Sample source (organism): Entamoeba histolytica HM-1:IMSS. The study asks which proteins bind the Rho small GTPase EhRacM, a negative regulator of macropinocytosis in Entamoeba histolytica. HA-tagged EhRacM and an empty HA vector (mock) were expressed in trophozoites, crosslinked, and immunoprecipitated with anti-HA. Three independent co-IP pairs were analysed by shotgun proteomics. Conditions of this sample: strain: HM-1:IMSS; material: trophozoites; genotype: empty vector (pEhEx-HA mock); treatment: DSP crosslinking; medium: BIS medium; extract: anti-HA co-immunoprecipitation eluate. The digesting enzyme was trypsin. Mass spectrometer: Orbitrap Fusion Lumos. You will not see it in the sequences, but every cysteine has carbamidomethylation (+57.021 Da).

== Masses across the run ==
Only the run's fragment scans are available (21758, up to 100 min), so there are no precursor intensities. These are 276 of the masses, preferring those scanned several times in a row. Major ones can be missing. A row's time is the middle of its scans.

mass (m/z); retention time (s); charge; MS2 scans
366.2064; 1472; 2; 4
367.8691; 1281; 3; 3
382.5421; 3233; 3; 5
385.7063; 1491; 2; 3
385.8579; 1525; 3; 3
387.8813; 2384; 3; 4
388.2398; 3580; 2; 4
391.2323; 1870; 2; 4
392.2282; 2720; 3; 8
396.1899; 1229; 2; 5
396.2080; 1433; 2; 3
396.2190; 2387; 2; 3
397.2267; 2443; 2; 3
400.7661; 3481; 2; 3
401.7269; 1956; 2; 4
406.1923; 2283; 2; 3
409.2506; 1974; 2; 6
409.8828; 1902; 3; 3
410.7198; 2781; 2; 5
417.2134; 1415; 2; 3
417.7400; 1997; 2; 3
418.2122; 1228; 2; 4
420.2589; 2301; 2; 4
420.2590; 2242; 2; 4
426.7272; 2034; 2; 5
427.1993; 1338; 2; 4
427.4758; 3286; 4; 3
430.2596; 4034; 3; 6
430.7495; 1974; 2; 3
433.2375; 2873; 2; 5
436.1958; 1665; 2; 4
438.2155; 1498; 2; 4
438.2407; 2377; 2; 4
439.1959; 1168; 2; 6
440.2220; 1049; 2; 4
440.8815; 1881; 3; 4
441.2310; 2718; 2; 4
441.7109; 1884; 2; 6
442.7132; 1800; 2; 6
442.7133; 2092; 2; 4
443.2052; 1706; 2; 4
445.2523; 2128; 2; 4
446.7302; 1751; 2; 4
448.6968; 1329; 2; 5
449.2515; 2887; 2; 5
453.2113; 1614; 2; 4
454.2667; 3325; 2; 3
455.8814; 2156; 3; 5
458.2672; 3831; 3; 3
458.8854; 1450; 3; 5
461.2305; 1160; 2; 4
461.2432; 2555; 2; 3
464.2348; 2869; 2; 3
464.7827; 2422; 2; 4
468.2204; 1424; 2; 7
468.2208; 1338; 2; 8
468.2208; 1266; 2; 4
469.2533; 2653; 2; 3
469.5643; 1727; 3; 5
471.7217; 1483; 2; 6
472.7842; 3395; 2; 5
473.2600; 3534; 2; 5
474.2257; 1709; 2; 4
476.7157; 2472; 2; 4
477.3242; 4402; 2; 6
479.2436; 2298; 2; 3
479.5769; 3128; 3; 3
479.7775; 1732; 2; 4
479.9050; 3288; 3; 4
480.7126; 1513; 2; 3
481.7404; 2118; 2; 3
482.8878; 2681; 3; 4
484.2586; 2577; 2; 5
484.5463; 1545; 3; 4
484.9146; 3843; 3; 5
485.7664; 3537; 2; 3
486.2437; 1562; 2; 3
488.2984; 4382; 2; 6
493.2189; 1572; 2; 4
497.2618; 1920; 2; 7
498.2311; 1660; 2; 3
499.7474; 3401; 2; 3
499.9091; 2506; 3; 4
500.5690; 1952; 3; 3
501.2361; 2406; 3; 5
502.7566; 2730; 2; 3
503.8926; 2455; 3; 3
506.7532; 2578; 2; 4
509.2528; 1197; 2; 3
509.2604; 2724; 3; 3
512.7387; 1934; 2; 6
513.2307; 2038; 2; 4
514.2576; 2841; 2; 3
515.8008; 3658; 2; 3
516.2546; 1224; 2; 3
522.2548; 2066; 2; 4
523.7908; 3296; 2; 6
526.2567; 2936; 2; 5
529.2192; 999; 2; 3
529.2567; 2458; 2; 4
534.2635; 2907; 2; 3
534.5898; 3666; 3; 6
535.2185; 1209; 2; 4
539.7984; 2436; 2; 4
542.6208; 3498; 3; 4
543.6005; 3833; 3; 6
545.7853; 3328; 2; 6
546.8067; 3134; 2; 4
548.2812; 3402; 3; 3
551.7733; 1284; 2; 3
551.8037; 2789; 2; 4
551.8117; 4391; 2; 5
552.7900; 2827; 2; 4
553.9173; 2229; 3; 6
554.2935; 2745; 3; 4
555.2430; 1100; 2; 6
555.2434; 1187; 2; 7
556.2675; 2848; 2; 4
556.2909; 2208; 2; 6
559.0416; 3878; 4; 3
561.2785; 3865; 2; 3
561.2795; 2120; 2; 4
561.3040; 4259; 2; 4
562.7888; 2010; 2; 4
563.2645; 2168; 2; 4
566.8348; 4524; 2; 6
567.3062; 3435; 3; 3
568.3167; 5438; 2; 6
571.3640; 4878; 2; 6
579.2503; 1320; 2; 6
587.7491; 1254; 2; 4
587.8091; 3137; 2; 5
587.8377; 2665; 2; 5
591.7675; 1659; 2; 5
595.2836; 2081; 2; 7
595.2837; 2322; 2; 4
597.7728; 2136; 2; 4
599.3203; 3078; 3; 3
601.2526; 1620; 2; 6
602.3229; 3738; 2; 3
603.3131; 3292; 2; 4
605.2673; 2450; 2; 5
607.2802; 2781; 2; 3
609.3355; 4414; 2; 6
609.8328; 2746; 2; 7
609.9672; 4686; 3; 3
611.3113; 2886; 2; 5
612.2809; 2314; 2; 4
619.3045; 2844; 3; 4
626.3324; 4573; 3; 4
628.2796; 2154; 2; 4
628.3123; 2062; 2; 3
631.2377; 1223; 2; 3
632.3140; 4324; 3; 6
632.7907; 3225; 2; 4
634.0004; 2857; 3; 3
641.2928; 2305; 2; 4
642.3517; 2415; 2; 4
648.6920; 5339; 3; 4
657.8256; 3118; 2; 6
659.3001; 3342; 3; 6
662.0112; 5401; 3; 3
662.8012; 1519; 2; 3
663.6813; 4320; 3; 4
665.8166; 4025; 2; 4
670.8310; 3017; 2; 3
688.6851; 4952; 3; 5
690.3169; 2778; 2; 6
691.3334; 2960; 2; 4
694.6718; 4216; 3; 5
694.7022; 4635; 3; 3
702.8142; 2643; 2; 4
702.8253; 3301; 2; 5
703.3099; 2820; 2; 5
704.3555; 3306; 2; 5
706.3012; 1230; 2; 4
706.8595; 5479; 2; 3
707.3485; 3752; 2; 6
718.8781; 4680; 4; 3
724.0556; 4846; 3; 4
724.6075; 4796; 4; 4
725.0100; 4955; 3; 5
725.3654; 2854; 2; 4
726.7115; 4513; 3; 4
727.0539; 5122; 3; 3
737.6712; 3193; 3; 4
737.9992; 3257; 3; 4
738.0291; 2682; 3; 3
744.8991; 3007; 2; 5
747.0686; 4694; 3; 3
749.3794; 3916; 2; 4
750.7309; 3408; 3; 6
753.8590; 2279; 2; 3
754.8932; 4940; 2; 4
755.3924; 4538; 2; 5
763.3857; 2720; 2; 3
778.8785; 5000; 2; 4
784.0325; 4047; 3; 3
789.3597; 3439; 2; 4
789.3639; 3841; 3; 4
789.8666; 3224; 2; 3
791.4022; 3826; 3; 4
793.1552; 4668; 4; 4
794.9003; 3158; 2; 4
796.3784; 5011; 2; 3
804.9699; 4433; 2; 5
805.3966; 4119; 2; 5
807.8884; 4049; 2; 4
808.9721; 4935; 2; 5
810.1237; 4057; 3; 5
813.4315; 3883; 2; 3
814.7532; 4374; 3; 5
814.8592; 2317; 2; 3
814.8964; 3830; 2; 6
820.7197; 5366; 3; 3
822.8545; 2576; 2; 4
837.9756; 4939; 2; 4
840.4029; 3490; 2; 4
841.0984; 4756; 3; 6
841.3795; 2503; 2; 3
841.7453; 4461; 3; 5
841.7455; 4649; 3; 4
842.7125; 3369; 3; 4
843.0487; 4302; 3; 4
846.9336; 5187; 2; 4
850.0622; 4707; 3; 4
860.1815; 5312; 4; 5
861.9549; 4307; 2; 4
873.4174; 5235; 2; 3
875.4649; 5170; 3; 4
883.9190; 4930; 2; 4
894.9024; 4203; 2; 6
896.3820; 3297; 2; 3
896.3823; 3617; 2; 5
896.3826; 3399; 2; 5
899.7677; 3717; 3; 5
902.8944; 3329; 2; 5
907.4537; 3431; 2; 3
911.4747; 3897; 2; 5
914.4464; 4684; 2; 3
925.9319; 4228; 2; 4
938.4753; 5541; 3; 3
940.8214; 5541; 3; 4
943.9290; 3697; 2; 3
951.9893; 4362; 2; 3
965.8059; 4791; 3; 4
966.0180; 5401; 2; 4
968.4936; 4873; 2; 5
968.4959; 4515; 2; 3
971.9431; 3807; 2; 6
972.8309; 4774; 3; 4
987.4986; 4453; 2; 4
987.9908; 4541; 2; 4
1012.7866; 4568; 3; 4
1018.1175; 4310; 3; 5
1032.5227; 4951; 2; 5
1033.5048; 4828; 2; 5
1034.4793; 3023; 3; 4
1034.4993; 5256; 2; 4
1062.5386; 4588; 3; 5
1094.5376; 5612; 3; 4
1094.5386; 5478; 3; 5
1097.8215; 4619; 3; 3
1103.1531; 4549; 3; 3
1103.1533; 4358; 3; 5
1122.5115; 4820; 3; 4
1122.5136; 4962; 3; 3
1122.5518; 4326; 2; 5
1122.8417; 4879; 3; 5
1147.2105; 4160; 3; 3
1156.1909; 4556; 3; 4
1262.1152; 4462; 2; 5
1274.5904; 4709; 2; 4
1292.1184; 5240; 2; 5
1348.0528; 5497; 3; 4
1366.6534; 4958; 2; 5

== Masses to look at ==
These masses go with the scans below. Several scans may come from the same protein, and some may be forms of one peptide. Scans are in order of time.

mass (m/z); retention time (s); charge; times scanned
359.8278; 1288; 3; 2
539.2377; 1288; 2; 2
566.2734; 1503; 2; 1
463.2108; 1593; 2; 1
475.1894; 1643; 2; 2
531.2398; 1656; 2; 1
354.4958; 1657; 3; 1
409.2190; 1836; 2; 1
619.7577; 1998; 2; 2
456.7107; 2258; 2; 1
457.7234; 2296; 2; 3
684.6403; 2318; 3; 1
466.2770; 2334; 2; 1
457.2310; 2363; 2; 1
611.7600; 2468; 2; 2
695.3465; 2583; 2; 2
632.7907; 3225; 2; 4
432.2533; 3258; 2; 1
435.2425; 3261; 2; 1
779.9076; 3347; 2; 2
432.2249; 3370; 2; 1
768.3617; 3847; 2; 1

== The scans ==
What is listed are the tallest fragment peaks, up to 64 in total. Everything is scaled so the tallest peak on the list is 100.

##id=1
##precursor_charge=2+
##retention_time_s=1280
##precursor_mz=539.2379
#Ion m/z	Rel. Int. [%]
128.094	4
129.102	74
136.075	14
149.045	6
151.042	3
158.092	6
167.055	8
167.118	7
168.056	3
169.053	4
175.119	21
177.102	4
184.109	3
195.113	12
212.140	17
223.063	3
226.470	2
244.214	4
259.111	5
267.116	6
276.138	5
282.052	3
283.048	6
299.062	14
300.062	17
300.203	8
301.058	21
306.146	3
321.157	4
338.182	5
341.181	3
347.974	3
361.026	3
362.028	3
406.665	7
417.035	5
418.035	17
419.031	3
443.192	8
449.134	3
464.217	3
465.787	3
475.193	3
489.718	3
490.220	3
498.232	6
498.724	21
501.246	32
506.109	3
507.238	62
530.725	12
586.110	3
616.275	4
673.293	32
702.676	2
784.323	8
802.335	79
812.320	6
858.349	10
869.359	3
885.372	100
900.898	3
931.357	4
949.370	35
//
Rank 1: KM(+15.99)EGDYYR - firm
From: 14-3-3 protein 3 (EHI_006810, P42650) (or a close relative)
Marked peaks: 885.372 (y7-CH4SO) | 802.335 (y6) | 507.238 (prec-CH4SO²⁺) | 949.370 (y7) | 673.293 (y5) | 501.246 (y3) | 175.119 (y1) | 212.140 (b2-CH4SO) | 136.075 (imm Y) | 530.725 (prec-NH3²⁺) | 784.323 (y6-H2O) | 443.192 (y7-CH4SO²⁺) | 158.092 (y1-NH3) | 259.111 (b2-NH3) | 338.182 (y2) | 276.138 (b2) | 321.157 (y2-NH3) | 616.275 (y4) | 931.357 (y7-H2O) | 341.181 (b3-CH4SO) | 475.193 (y7²⁺) | 449.134 (internal-M(+15.99)EGD)

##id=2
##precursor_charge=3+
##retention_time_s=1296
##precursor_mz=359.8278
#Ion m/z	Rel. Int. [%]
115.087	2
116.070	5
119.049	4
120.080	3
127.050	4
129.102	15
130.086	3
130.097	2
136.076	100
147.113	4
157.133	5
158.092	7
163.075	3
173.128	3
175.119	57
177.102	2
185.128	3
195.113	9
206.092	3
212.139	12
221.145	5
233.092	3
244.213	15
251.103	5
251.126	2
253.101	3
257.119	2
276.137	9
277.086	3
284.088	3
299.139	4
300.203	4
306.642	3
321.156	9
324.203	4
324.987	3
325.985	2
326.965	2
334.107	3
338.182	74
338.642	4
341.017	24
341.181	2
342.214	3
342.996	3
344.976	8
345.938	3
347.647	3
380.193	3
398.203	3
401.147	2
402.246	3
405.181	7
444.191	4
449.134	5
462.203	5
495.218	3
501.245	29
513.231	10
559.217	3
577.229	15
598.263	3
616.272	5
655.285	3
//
Same neutral mass as scan 1, in a different charge state and at about the same time. Shared peaks include that scan's b2, y1, y2, y3 and y4.
Rank 1: KM(+15.99)EGDYYR - firm
From: 14-3-3 protein 3 (EHI_006810, P42650) (or a close relative)
Marked peaks: 136.076 (imm Y) | 338.182 (y2) | 175.119 (y1) | 501.245 (y3) | 577.229 (b5) | 212.139 (b2-CH4SO) | 513.231 (b5-CH4SO) | 276.137 (b2) | 321.156 (y2-NH3) | 158.092 (y1-NH3) | 405.181 (b3) | 616.272 (y4) | 462.203 (b4) | 449.134 (internal-M(+15.99)EGD) | 444.191 (b4-H2O) | 598.263 (y4-H2O) | 277.086 (internal-M(+15.99)E) | 559.217 (b5-H2O) | 334.107 (internal-M(+15.99)EG) | 398.203 (b4-CH4SO) | 655.285 (y5-H2O) | 341.181 (b3-CH4SO) | 251.126 (y3²⁺)

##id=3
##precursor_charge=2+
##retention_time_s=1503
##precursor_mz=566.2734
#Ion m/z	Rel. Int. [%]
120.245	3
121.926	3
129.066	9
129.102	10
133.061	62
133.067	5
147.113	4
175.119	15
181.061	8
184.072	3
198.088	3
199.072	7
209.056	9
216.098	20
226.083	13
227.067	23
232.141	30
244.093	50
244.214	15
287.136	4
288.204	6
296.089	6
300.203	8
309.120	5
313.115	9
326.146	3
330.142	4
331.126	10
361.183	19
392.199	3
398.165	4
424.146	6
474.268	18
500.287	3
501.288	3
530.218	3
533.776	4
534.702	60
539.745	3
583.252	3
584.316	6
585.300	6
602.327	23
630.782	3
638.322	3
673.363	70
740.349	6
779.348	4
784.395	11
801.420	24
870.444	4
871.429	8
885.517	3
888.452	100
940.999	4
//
Rank 1: DQSQAQLEGR - firm
From: Protein kinase, putative (EHI_141930, C4LW39)
Marked peaks: 888.452 (y8) | 673.363 (y6) | 244.093 (b2) | 232.141 (y2) | 801.420 (y7) | 602.327 (y5) | 227.067 (b2-NH3) | 216.098 (a2) | 361.183 (y3) | 474.268 (y4) | 175.119 (y1) | 226.083 (b2-H2O) | 784.395 (y7-NH3) | 331.126 (b3) | 313.115 (b3-H2O) | 871.429 (y8-NH3) | 585.300 (y5-NH3) | 584.316 (y5-H2O) | 870.444 (y8-H2O) | 287.136 (internal-SQA) | 530.218 (b5)

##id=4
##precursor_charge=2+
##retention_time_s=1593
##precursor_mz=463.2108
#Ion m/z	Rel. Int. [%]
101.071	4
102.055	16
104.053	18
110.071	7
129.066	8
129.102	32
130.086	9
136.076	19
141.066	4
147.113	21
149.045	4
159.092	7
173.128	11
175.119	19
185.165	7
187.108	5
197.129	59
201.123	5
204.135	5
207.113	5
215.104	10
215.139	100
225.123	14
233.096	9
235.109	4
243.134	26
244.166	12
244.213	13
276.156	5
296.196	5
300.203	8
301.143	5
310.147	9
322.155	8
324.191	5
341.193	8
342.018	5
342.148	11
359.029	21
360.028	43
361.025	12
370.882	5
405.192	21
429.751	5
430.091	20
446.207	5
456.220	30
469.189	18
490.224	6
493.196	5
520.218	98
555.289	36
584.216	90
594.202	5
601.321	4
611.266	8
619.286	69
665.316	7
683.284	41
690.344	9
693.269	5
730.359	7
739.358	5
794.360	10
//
Rank 1: ELVDM(+15.99)M(+15.99)R - firm
From: Protein kinase, putative (EHI_141930, C4LW39)
Marked peaks: 215.139 (a2) | 520.218 (y4-CH4SO) | 584.216 (y4) | 619.286 (y5-CH4SO) | 683.284 (y5) | 243.134 (b2) | 405.192 (y3-CH4SO) | 175.119 (y1) | 104.053 (imm M) | 469.189 (y3) | 102.055 (a1) | 225.123 (b2-H2O) | 342.148 (y5²⁺) | 310.147 (y5-CH4SO²⁺) | 322.155 (y2) | 324.191 (b3-H2O)

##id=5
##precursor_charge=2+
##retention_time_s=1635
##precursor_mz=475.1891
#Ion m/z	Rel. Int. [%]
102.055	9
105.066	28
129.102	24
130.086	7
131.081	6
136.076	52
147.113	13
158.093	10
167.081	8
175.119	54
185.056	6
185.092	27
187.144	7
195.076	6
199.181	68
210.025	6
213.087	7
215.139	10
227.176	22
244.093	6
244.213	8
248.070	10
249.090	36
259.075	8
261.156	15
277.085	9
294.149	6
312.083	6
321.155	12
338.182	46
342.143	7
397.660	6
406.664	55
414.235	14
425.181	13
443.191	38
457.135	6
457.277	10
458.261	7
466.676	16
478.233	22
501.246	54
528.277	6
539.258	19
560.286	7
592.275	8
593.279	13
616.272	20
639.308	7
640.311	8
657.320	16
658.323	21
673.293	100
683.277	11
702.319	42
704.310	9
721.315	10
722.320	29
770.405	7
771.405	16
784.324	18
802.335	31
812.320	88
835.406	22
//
Compared with scan 1, the neutral mass is about 128.10 Da lighter. Shared peaks include scan 1's y1, y2, y3, y4, y5 and y6.
Rank 1: M(+15.99)EGDYYR - firm
From: 14-3-3 protein 3 (EHI_006810, P42650) (or a close relative)
Marked peaks: 673.293 (y5) | 501.246 (y3) | 175.119 (y1) | 136.076 (imm Y) | 338.182 (y2) | 443.191 (prec-CH4SO²⁺) | 249.090 (a2) | 802.335 (y6) | 616.272 (y4) | 784.324 (y6-H2O) | 466.676 (prec-NH3²⁺) | 321.155 (y2-NH3) | 158.093 (y1-NH3) | 102.055 (imm E) | 277.085 (b2) | 259.075 (b2-H2O) | 213.087 (b2-CH4SO)

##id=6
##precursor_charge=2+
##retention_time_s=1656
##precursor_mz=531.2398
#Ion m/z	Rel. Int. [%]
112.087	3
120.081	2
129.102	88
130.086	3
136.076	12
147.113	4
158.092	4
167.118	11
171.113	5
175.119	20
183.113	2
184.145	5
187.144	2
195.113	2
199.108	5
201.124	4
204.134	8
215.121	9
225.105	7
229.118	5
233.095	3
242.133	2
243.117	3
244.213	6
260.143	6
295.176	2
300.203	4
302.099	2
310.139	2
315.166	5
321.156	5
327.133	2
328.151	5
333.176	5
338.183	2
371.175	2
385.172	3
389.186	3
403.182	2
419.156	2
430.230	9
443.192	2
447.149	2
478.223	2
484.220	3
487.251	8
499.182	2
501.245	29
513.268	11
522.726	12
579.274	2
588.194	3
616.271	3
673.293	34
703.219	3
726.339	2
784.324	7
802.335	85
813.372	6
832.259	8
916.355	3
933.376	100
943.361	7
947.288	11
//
Compared with scan 1, this peptide measures about 16.00 Da lighter. Recurring here: that scan's y1, y2, y3, y4, y5 and y6. Shifted by that mass: scan 1's b2 to 260.143, y7 to 933.376.
Rank 1: KMEGDYYR - firm
From: 14-3-3 protein 3 (EHI_006810, P42650) (or a close relative)
Marked peaks: 933.376 (y7) | 802.335 (y6) | 673.293 (y5) | 501.245 (y3) | 175.119 (y1) | 522.726 (prec-NH3²⁺) | 136.076 (imm Y) | 784.324 (y6-H2O) | 260.143 (b2) | 321.156 (y2-NH3) | 158.092 (y1-NH3) | 916.355 (y7-NH3) | 616.271 (y4) | 243.117 (b2-NH3) | 484.220 (y3-NH3) | 389.186 (b3) | 112.087 (imm R-NH3) | 371.175 (b3-H2O) | 338.183 (y2) | 327.133 (internal-YY) | 242.133 (b2-H2O) | 302.099 (internal-EGD) | 499.182 (internal-GDYY)

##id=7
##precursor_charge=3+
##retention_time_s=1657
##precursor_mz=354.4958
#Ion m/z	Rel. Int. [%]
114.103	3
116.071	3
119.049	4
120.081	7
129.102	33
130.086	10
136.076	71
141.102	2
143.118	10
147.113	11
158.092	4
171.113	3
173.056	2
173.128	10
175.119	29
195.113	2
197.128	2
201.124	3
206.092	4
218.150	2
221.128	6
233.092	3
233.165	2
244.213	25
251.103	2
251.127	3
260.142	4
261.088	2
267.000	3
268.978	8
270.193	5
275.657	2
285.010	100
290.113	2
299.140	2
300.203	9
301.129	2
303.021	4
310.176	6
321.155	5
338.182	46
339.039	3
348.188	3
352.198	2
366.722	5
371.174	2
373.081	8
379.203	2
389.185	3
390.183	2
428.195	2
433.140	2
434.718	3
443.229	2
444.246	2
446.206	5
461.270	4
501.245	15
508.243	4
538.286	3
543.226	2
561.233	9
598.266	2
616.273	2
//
Same neutral mass as scan 6, at another charge and at about the same time. Shared peaks include scan 6's b2, b3, y1, y2, y3 and y4.
Rank 1: KMEGDYYR - firm
From: 14-3-3 protein 3 (EHI_006810, P42650) (or a close relative)
Marked peaks: 136.076 (imm Y) | 338.182 (y2) | 175.119 (y1) | 501.245 (y3) | 561.233 (b5) | 321.155 (y2-NH3) | 446.206 (b4) | 260.142 (b2) | 158.092 (y1-NH3) | 389.185 (b3) | 251.127 (y3²⁺) | 428.195 (b4-H2O) | 616.273 (y4) | 371.174 (b3-H2O) | 433.140 (internal-MEGD) | 598.266 (y4-H2O) | 543.226 (b5-H2O)

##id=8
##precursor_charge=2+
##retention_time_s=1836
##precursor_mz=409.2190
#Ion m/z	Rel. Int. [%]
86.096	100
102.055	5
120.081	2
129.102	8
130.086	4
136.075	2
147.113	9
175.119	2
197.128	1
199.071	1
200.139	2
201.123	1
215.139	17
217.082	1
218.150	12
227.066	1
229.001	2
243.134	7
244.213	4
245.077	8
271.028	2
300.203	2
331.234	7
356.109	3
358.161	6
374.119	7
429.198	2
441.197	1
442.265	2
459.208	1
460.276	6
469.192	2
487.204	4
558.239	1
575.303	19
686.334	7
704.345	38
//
Rank 1: IEDELAK - firm
From: 14-3-3 protein 3 (EHI_006810, P42650)
Marked peaks: 86.096 (imm L/I) | 704.345 (y6) | 575.303 (y5) | 215.139 (a2) | 218.150 (y2) | 147.113 (y1) | 129.102 (y1-H2O) | 245.077 (internal-ED) | 243.134 (b2) | 331.234 (y3) | 374.119 (internal-EDE) | 686.334 (y6-H2O) | 460.276 (y4) | 358.161 (b3) | 102.055 (imm E) | 130.086 (y1-NH3) | 487.204 (b4) | 356.109 (internal-EDE-H2O) | 429.198 (internal-DELA) | 200.139 (y2-H2O) | 442.265 (y4-H2O) | 469.192 (b4-H2O) | 227.066 (internal-ED-H2O) | 217.082 (internal-ED-CO) | 201.123 (y2-NH3) | 459.208 (a4)

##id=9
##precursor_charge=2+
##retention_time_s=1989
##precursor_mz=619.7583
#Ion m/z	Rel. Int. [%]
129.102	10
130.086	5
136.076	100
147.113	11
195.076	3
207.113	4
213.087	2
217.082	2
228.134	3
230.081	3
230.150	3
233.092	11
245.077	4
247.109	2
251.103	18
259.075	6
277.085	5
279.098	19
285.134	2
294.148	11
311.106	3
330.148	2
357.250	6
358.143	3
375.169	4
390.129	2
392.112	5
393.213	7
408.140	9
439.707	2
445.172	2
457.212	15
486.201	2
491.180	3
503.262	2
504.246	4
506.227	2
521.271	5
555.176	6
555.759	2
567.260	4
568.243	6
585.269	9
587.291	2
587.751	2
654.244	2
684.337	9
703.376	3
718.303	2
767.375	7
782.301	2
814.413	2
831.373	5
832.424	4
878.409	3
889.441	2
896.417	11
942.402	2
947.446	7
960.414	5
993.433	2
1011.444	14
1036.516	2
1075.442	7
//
Rank 1: YDEM(+15.99)VQYM(+15.99)K - firm
From: 14-3-3 protein 3 (EHI_006810, P42650)
Marked peaks: 136.076 (imm Y) | 279.098 (b2) | 251.103 (a2) | 457.212 (y3) | 1011.444 (y8-CH4SO) | 294.148 (y2) | 896.417 (y7-CH4SO) | 147.113 (y1) | 129.102 (y1-H2O) | 408.140 (b3) | 684.337 (y5) | 585.269 (y4) | 767.375 (y6-CH4SO) | 393.213 (y3-CH4SO) | 1075.442 (y8) | 259.075 (internal-EM(+15.99)-H2O) | 568.243 (y4-NH3) | 555.176 (b4) | 392.112 (internal-DEM(+15.99)) | 960.414 (y7) | 277.085 (internal-EM(+15.99)) | 130.086 (y1-NH3) | 521.271 (y4-CH4SO) | 831.373 (y6) | 245.077 (internal-DE) | 375.169 (internal-M(+15.99)VQ) | 567.260 (y4-H2O) | 230.150 (y2-CH4SO) | 491.180 (b4-CH4SO) | 311.106 (internal-YM(+15.99)) | 228.134 (internal-VQ) | 782.301 (b6) | 390.129 (b3-H2O) | 718.303 (b6-CH4SO) | 942.402 (y7-H2O) | 654.244 (b5) | 247.109 (internal-M(+15.99)V) | 217.082 (internal-DE-CO)

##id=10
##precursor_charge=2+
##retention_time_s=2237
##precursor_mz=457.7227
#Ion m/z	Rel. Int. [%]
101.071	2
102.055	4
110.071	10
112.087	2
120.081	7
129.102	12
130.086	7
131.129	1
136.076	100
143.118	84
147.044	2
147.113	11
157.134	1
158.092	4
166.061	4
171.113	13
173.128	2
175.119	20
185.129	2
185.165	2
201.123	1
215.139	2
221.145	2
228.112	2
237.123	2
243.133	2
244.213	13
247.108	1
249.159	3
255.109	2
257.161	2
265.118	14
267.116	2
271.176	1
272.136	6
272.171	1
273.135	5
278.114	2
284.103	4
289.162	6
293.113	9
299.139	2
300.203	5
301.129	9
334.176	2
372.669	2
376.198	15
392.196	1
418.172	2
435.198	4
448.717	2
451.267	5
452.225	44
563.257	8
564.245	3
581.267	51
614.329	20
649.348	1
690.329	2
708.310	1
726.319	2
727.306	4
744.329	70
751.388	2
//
Rank 1: GLYEYNR - firm
From: Uncharacterized protein (EHI_000250, C4LZ88)
Marked peaks: 136.076 (imm Y) | 143.118 (a2) | 744.329 (y5) | 581.267 (y4) | 452.225 (y3) | 175.119 (y1) | 265.118 (internal-YE-CO) | 171.113 (b2) | 293.113 (internal-YE) | 563.257 (y4-H2O) | 272.136 (y2-NH3) | 289.162 (y2) | 102.055 (imm E) | 727.306 (y5-NH3) | 435.198 (y3-NH3) | 158.092 (y1-NH3) | 564.245 (y4-NH3) | 448.717 (prec-H2O²⁺) | 278.114 (internal-YN) | 112.087 (imm R-NH3) | 372.669 (y5²⁺) | 334.176 (b3) | 726.319 (y5-H2O)

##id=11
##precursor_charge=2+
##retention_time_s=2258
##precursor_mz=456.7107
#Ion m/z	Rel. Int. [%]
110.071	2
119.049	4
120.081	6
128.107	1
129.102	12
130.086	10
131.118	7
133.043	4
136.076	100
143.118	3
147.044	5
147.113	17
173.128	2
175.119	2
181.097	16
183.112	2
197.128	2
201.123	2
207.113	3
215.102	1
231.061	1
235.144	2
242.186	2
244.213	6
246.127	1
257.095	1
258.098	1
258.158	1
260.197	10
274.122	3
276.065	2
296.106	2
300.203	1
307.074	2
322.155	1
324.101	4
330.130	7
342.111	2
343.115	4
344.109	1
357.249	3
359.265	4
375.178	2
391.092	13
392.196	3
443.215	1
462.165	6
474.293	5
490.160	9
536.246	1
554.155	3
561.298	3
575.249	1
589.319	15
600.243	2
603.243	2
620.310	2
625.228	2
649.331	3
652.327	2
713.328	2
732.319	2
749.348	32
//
Rank 1: YCDDVLK - firm
From: 14-3-3 protein 3 (EHI_006810, P42650)
Marked peaks: 136.076 (imm Y) | 749.348 (y6) | 147.113 (y1) | 589.319 (y5) | 391.092 (internal-CDD) | 129.102 (y1-H2O) | 260.197 (y2) | 130.086 (y1-NH3) | 490.160 (internal-CDDV) | 330.130 (internal-DDV) | 474.293 (y4) | 324.101 (b2) | 359.265 (y3) | 133.043 (imm C(cam)) | 554.155 (b4) | 732.319 (y6-NH3) | 296.106 (a2) | 276.065 (internal-CD) | 375.178 (y6²⁺) | 242.186 (y2-H2O) | 443.215 (internal-DDVL) | 215.102 (internal-DV) | 231.061 (internal-DD)

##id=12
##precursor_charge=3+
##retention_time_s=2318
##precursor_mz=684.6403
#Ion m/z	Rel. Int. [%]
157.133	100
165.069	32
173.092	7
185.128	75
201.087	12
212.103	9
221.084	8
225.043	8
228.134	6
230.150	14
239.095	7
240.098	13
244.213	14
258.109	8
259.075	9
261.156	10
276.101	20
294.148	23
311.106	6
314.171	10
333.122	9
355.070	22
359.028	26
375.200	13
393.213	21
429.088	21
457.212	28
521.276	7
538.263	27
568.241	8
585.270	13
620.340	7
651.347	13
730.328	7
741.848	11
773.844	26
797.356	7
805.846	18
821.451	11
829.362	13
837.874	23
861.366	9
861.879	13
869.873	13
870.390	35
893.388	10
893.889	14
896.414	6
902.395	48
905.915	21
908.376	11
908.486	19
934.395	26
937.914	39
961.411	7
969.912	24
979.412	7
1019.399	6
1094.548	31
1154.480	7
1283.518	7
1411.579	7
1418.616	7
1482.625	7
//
Against scan 9, the neutral mass is about 813.40 Da heavier. Recurring here: that scan's y2, y3 and y4.
Rank 1: LAEQSERYDEM(+15.99)VQYM(+15.99)K - good
From: 14-3-3 protein 3 (EHI_006810, P42650)
Marked peaks: 157.133 (a2) | 185.128 (b2) | 902.395 (y14-CH4SO²⁺) | 937.914 (y15-CH4SO²⁺) | 457.212 (y3) | 773.844 (y12-CH4SO²⁺) | 934.395 (y14²⁺) | 969.912 (y15²⁺) | 294.148 (y2) | 837.874 (y13-CH4SO²⁺) | 393.213 (y3-CH4SO) | 805.846 (y12²⁺) | 230.150 (y2-CH4SO) | 585.270 (y4) | 869.873 (y13²⁺) | 314.171 (b3) | 861.366 (y13-NH3²⁺) | 568.241 (y4-NH3) | 620.340 (y5-CH4SO) | 896.414 (y7-CH4SO)

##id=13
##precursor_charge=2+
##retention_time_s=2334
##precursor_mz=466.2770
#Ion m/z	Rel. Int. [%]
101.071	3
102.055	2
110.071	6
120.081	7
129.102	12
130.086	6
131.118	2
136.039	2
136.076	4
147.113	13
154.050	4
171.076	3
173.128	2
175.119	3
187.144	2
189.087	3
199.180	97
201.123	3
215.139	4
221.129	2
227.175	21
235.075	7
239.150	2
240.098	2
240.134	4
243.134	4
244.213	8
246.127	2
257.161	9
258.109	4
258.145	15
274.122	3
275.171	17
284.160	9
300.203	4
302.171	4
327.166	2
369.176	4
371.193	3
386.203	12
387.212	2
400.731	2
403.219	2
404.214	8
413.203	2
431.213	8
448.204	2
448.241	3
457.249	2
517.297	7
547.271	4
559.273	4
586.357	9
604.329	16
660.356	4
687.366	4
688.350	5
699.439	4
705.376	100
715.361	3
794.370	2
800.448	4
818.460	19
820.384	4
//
Rank 1: IITSLEQK - firm
From: 14-3-3 protein 3 (EHI_006810, P42650)
Marked peaks: 705.376 (y6) | 199.180 (a2) | 227.175 (b2) | 818.460 (y7) | 275.171 (y2) | 604.329 (y5) | 258.145 (y2-NH3) | 147.113 (y1) | 129.102 (y1-H2O) | 386.203 (y3-H2O) | 284.160 (internal-ITS-H2O) | 257.161 (y2-H2O) | 431.213 (internal-TSLE) | 404.214 (y3) | 517.297 (y4) | 130.086 (y1-NH3) | 688.350 (y6-NH3) | 243.134 (internal-LE) | 687.366 (y6-H2O) | 800.448 (y7-H2O) | 302.171 (internal-ITS) | 215.139 (internal-IT) | 258.109 (internal-EQ) | 101.071 (imm Q) | 371.193 (internal-LEQ) | 189.087 (internal-TS) | 171.076 (internal-TS-H2O) | 201.123 (internal-SL) | 102.055 (imm E) | 187.144 (internal-IT-CO) | 400.731 (y7-H2O²⁺) | 240.098 (internal-EQ-H2O) | 173.128 (internal-SL-CO)
Likely co-fragmented peptide: ICIVGDEK, 2+, precursor 467.24. Ions: 274.122 (b2) | 448.204 (y4) | 547.271 (y5) | 660.356 (y6) | 820.384 (y7)

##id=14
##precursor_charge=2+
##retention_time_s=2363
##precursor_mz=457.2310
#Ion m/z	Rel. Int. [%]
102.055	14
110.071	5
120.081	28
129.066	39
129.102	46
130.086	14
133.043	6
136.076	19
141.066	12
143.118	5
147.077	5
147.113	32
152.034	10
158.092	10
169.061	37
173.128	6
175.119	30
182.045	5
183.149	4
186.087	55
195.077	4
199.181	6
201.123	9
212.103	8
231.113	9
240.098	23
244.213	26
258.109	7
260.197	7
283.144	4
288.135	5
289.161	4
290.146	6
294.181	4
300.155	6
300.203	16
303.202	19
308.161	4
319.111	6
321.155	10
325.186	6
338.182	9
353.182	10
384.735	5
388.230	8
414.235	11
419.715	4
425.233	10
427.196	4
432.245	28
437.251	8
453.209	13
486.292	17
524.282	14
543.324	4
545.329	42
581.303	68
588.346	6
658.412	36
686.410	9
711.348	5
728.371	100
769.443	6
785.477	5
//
Rank 1: GQFGSVYR - firm
From: Protein kinase, putative (EHI_141930, C4LW39)
Marked peaks: 728.371 (y6) | 581.303 (y5) | 186.087 (b2) | 169.061 (b2-NH3) | 175.119 (y1) | 120.081 (imm F) | 136.076 (imm Y) | 524.282 (y4) | 321.155 (y2-NH3) | 158.092 (a2) | 338.182 (y2) | 437.251 (y3) | 711.348 (y6-NH3) | 419.715 (y7-H2O²⁺)

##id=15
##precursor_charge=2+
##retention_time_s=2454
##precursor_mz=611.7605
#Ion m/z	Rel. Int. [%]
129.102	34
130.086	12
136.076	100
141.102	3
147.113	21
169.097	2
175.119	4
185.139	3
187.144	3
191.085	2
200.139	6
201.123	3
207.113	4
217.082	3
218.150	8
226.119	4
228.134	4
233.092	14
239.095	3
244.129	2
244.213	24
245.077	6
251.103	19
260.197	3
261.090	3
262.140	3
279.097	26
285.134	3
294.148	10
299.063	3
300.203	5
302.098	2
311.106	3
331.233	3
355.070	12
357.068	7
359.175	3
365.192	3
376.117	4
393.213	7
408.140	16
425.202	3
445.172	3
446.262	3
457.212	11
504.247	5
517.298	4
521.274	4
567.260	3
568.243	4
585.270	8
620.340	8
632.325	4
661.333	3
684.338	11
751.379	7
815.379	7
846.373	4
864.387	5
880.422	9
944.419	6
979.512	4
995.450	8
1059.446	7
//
Against scan 9, this peptide measures about 16.00 Da lighter. Shared peaks include scan 9's b2, b3, y1, y2, y3, y4 and y5. Moved by the same mass: that scan's y6 to 815.379, y7 to 944.419, y8 to 1059.446.
Rank 1: YDEMVQYM(+15.99)K - firm
From: 14-3-3 protein 3 (EHI_006810, P42650)
Marked peaks: 136.076 (imm Y) | 129.102 (y1-H2O) | 279.097 (b2) | 147.113 (y1) | 251.103 (a2) | 408.140 (b3) | 130.086 (y1-NH3) | 457.212 (y3) | 684.338 (y5) | 294.148 (y2) | 880.422 (y7-CH4SO) | 995.450 (y8-CH4SO) | 585.270 (y4) | 620.340 (y5-CH4SO) | 1059.446 (y8) | 815.379 (y6) | 393.213 (y3-CH4SO) | 751.379 (y6-CH4SO) | 944.419 (y7) | 245.077 (internal-DE) | 568.243 (y4-NH3) | 521.274 (y4-CH4SO) | 376.117 (internal-DEM) | 567.260 (y4-H2O) | 359.175 (internal-MVQ) | 311.106 (internal-YM(+15.99)) | 217.082 (internal-DE-CO) | 261.090 (b2-H2O)
Likely co-fragmented peptide: NLHM(+15.99)ETSESVKEEDYDADIAK, 4+, precursor 610.78. Ions: 218.150 (y2) | 228.134 (b2) | 331.233 (y3) | 365.192 (b3) | 446.262 (y4) | 517.298 (y5) | 632.325 (y6)

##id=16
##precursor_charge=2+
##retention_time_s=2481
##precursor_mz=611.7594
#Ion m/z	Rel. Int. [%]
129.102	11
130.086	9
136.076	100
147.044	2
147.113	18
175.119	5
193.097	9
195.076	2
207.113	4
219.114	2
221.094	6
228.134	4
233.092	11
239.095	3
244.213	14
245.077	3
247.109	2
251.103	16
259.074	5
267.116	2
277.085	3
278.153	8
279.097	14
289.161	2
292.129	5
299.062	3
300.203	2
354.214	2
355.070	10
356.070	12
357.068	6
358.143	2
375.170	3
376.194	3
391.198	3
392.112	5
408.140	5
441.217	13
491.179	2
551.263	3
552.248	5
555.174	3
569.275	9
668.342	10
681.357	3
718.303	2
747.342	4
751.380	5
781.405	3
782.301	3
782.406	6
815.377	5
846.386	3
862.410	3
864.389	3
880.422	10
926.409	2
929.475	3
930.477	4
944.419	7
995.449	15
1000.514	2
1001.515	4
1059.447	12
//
The same precursor as scan 15 and at about the same time. A modification may sit on another residue here, which would move the fragments between the two sites. The peaks in common include that scan's b2, b3, y1, y6, y7 and y8.
Rank 1: YDEM(+15.99)VQYMK - firm
From: 14-3-3 protein 3 (EHI_006810, P42650)
Marked peaks: 136.076 (imm Y) | 147.113 (y1) | 251.103 (a2) | 995.449 (y8-CH4SO) | 279.097 (b2) | 441.217 (y3) | 1059.447 (y8) | 129.102 (y1-H2O) | 668.342 (y5) | 880.422 (y7-CH4SO) | 569.275 (y4) | 130.086 (y1-NH3) | 278.153 (y2) | 944.419 (y7) | 292.129 (internal-QY) | 392.112 (internal-DEM(+15.99)) | 751.380 (y6-CH4SO) | 815.377 (y6) | 552.248 (y4-NH3) | 408.140 (b3) | 259.074 (internal-EM(+15.99)-H2O) | 228.134 (internal-VQ) | 555.174 (b4) | 551.263 (y4-H2O) | 782.301 (b6) | 277.085 (internal-EM(+15.99)) | 375.170 (internal-M(+15.99)VQ) | 391.198 (internal-VQY) | 245.077 (internal-DE) | 491.179 (b4-CH4SO) | 926.409 (y7-H2O) | 219.114 (internal-M(+15.99)V-CO) | 718.303 (b6-CH4SO) | 247.109 (internal-M(+15.99)V)

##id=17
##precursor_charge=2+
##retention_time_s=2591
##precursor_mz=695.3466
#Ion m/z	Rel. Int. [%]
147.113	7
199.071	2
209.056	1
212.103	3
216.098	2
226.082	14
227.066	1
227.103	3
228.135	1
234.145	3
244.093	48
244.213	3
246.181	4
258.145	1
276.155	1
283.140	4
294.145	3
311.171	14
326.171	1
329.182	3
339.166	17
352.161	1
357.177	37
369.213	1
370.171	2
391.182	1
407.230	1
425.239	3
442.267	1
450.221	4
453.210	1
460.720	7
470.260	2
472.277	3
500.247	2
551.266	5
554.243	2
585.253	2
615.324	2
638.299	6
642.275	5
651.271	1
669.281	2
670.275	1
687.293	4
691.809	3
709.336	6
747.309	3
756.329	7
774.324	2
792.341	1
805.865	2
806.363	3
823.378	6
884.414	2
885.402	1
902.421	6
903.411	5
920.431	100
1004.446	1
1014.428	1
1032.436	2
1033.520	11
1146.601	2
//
Rank 1: ENLLPNASTSESK - firm
From: 14-3-3 protein 3 (EHI_006810, P42650)
Marked peaks: 920.431 (y9) | 244.093 (b2) | 357.177 (b3) | 339.166 (b3-H2O) | 226.082 (b2-H2O) | 1033.520 (y10) | 147.113 (y1) | 460.720 (y9²⁺) | 902.421 (y9-H2O) | 709.336 (y7) | 638.299 (y6) | 823.378 (y8) | 551.266 (y5) | 903.411 (y9-NH3) | 450.221 (y4) | 283.140 (internal-PNA) | 212.103 (internal-PN) | 329.182 (a3) | 234.145 (y2) | 1146.601 (y11) | 216.098 (a2) | 370.171 (internal-PNAS) | 470.260 (b4) | 227.066 (b2-NH3) | 442.267 (a4) | 228.135 (internal-NL)
Likely co-fragmented peptide: RLDDSCPSTHNVEVPEVK, 3+, precursor 694.67. Ions: 246.181 (y2) | 472.277 (y4) | 500.247 (b4) | 747.309 (b6) | 1032.436 (b9)

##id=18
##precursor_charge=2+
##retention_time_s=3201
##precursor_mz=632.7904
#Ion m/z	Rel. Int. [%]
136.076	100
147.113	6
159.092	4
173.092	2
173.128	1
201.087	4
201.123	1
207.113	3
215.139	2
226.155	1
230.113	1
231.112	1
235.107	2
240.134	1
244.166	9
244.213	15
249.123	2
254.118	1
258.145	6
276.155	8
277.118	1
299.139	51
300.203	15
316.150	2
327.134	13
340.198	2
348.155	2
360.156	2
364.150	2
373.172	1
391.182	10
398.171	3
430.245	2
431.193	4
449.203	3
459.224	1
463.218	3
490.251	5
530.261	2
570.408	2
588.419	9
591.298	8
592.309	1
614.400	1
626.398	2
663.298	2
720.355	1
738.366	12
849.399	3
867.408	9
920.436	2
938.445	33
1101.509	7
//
Rank 1: YYAEFTVDEK - firm
From: 14-3-3 protein 3 (EHI_006810, P42650) (or a close relative)
Marked peaks: 136.076 (imm Y) | 299.139 (a2) | 938.445 (y8) | 327.134 (b2) | 738.366 (y6) | 391.182 (y3) | 867.408 (y7) | 276.155 (y2) | 591.298 (y5) | 1101.509 (y9) | 147.113 (y1) | 258.145 (y2-H2O) | 490.251 (y4) | 201.087 (internal-AE) | 449.203 (internal-AEFT) | 398.171 (b3) | 207.113 (internal-YA-CO) | 849.399 (y7-H2O) | 463.218 (internal-FTVD) | 348.155 (internal-AEF) | 235.107 (internal-YA) | 920.436 (y8-H2O) | 249.123 (internal-FT) | 173.092 (internal-AE-CO) | 364.150 (internal-YAE) | 316.150 (internal-TVD) | 173.128 (internal-TV-CO) | 373.172 (y3-H2O) | 231.112 (internal-FT-H2O) | 720.355 (y6-H2O) | 277.118 (internal-EF) | 201.123 (internal-TV)

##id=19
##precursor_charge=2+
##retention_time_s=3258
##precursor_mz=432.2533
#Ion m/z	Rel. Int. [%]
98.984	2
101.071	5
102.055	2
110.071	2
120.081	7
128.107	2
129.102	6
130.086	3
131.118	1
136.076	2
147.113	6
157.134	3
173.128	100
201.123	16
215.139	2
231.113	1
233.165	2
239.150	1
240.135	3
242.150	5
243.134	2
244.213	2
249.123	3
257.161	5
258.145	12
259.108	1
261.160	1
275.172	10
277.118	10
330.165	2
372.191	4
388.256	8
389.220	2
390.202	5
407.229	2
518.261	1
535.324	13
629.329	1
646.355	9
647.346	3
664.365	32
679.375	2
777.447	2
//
Rank 1: INTFIQK - fair
From: Nucleolar complex protein 2 homolog, putative (EHI_105790, C4M9H6), if the peptide is right
Marked peaks: 535.324 (y4) | 258.145 (y2-NH3) | 275.172 (y2) | 388.256 (y3) | 120.081 (imm F) | 129.102 (y1-H2O) | 147.113 (y1) | 257.161 (y2-H2O) | 101.071 (imm Q) | 130.086 (y1-NH3)

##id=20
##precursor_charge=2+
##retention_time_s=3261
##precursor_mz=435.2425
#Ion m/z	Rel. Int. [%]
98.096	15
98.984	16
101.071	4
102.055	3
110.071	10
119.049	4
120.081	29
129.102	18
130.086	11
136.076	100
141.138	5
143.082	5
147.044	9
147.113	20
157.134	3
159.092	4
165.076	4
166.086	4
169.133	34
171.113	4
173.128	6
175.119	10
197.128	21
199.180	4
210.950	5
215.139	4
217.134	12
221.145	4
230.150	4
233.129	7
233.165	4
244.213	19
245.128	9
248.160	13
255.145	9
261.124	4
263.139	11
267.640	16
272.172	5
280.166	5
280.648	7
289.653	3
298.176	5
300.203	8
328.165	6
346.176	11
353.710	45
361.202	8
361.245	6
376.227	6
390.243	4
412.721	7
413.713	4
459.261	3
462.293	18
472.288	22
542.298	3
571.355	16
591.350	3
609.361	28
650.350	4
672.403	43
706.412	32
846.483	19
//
Rank 1: YPFTLTK - firm
From: Protein kinase, putative (EHI_141930, C4LW39)
Marked peaks: 136.076 (imm Y) | 353.710 (y6²⁺) | 706.412 (y6) | 120.081 (imm F) | 609.361 (y5) | 197.128 (internal-TL-H2O) | 147.113 (y1) | 129.102 (y1-H2O) | 462.293 (y4) | 248.160 (y2) | 217.134 (internal-PF-CO) | 346.176 (internal-PFT) | 130.086 (y1-NH3) | 245.128 (internal-PF) | 233.129 (a2) | 361.245 (y3) | 328.165 (internal-PFT-H2O) | 261.124 (b2) | 215.139 (internal-TL) | 230.150 (y2-H2O) | 459.261 (internal-PFTL) | 591.350 (y5-H2O)

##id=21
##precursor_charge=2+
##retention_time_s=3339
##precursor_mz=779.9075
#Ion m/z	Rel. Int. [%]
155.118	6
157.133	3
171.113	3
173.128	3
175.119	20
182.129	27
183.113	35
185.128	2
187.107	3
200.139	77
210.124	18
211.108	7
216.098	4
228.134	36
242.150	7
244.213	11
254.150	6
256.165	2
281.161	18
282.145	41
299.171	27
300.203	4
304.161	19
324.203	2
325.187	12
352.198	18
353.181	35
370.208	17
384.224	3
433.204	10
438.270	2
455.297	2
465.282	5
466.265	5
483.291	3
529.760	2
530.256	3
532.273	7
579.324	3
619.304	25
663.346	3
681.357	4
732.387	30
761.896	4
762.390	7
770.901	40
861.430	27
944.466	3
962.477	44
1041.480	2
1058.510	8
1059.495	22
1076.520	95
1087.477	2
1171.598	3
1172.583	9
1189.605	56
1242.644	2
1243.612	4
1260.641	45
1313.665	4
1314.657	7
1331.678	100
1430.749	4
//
Rank 1: QVAALNTELSVEER - firm
From: 14-3-3 protein 3 (EHI_006810, P42650)
Marked peaks: 1331.678 (y12) | 1076.520 (y9) | 200.139 (a2) | 1189.605 (y10) | 1260.641 (y11) | 962.477 (y8) | 282.145 (b3-NH3) | 770.901 (prec-H2O²⁺) | 228.134 (b2) | 353.181 (b4-NH3) | 732.387 (y6) | 861.430 (y7) | 299.171 (b3) | 619.304 (y5) | 1059.495 (y9-NH3) | 175.119 (y1) | 304.161 (y2) | 352.198 (b4-H2O) | 281.161 (b3-H2O) | 210.124 (b2-H2O) | 370.208 (b4) | 433.204 (y3) | 1172.583 (y10-NH3) | 1058.510 (y9-H2O) | 211.108 (b2-NH3) | 1314.657 (y12-NH3) | 242.150 (internal-VAA) | 532.273 (y4) | 465.282 (b5-H2O) | 466.265 (b5-NH3) | 216.098 (internal-NT) | 1313.665 (y12-H2O) | 1243.612 (y11-NH3) | 1430.749 (y13) | 681.357 (b7-NH3) | 944.466 (y8-H2O) | 157.133 (internal-AL-CO) | 1171.598 (y10-H2O) | 530.256 (y9-NH3²⁺) | 171.113 (internal-VA) | 579.324 (b6-H2O) | 483.291 (b5) | 187.107 (internal-SV) | 256.165 (internal-AAL) | 455.297 (a5) | 529.760 (y9-H2O²⁺) | 185.128 (internal-AL)

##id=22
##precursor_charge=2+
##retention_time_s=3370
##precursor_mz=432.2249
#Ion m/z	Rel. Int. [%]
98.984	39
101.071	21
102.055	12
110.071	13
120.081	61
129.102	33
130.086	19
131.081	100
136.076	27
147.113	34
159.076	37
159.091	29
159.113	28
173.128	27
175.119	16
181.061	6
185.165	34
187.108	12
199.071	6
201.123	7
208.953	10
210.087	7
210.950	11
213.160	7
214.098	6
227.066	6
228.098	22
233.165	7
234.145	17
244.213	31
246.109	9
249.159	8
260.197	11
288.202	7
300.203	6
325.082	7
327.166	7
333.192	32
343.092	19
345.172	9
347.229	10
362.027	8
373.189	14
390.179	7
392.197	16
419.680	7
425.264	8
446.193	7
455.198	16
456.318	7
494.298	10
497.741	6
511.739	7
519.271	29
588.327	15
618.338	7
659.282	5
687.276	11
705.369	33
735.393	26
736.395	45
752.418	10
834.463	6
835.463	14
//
Rank 1: SASVWWK - firm
From: Protein kinase, putative (EHI_141930, C4LW39)
Marked peaks: 131.081 (a2) | 159.076 (b2) | 147.113 (y1) | 705.369 (y5) | 129.102 (y1-H2O) | 333.192 (y2) | 159.091 (imm W) | 519.271 (y3) | 228.098 (b3-H2O) | 130.086 (y1-NH3) | 373.189 (internal-SVW) | 246.109 (b3) | 618.338 (y4) | 327.166 (b4-H2O)
Likely co-fragmented peptide: IVGSTVFYHIR, 3+, precursor 431.24. Ions: 175.119 (y1) | 213.160 (b2) | 288.202 (y2) | 425.264 (y3) | 588.327 (y4) | 735.393 (y5) | 834.463 (y6)

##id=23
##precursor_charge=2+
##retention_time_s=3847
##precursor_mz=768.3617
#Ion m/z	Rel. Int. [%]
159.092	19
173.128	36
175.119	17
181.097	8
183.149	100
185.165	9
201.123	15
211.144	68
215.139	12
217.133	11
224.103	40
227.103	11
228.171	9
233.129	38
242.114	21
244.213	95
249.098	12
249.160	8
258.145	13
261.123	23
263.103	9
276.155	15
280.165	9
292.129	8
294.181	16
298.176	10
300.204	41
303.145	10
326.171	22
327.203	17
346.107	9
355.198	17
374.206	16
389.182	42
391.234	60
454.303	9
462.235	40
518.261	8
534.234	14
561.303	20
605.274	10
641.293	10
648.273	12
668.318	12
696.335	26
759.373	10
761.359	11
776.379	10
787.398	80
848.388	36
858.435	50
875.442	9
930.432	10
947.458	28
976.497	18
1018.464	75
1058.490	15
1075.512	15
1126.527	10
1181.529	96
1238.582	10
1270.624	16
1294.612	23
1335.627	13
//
Rank 1: GSPLYCAPEVWEK - firm
From: Protein kinase, putative (EHI_141930, C4LW39)
Marked peaks: 1181.529 (y9) | 787.398 (y6) | 1018.464 (y8) | 858.435 (y7) | 224.103 (b3-H2O) | 462.235 (y3) | 696.335 (y11²⁺) | 1294.612 (y10) | 326.171 (internal-PEV) | 242.114 (b3) | 561.303 (y4) | 159.092 (imm W) | 327.203 (a4) | 355.198 (b4) | 374.206 (internal-PLY) | 276.155 (y2) | 534.234 (internal-PLYC) | 258.145 (y2-H2O) | 641.293 (internal-PEVWE) | 605.274 (internal-PLYCA) | 298.176 (internal-SPL) | 280.165 (internal-SPL-H2O) | 518.261 (b5)

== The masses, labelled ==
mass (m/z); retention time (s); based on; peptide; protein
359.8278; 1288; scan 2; KM(+15.99)EGDYYR; EHI_006810 (or a close relative)
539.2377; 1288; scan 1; KM(+15.99)EGDYYR; EHI_006810 (or a close relative)
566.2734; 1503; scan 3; DQSQAQLEGR; Protein kinase, putative (C4LW39)
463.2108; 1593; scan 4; ELVDM(+15.99)M(+15.99)R; Protein kinase, putative (C4LW39)
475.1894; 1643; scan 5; M(+15.99)EGDYYR; EHI_006810 (or a close relative)
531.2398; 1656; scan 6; KMEGDYYR; EHI_006810 (or a close relative)
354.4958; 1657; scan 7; KMEGDYYR; EHI_006810 (or a close relative)
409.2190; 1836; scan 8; IEDELAK; EHI_006810
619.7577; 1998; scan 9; YDEM(+15.99)VQYM(+15.99)K; EHI_006810
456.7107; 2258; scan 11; YCDDVLK; EHI_006810
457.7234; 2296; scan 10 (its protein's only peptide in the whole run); GLYEYNR; Uncharacterized protein (C4LZ88) (rests on one peptide)
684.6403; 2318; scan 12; LAEQSERYDEM(+15.99)VQYM(+15.99)K; EHI_006810
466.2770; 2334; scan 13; IITSLEQK; EHI_006810
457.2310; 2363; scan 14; GQFGSVYR; Protein kinase, putative (C4LW39)
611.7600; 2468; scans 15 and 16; YDEM(+15.99)VQYMK; EHI_006810
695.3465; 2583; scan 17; ENLLPNASTSESK; EHI_006810
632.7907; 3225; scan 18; YYAEFTVDEK; EHI_006810 (or a close relative)
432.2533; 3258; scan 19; INTFIQK (uncertain); Nucleolar complex protein 2 homolog, putative (C4M9H6), if the peptide is right
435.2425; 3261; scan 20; YPFTLTK; Protein kinase, putative (C4LW39)
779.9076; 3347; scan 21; QVAALNTELSVEER; EHI_006810
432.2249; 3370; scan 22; SASVWWK; Protein kinase, putative (C4LW39)
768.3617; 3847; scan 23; GSPLYCAPEVWEK; Protein kinase, putative (C4LW39)

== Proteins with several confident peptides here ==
- Scans 1, 2, 5, 6, 7, 8, 9, 11, 12, 13, 15, 16, 17, 18 and 21: 10 peptides of 14-3-3 protein 3 (EHI_006810, P42650). These scans cover residues 14-43, 63-70, 90-103, 107-119 and 124-141 of its 240 residues. 3 of the peptides could also come from a close relative.
- Scans 3, 4, 14, 20, 22 and 23: 6 peptides of Protein kinase, putative (EHI_141930, C4LW39). These scans cover residues 32-39, 187-199, 323-329, 417-426, 442-448 and 487-493 of its 511 residues.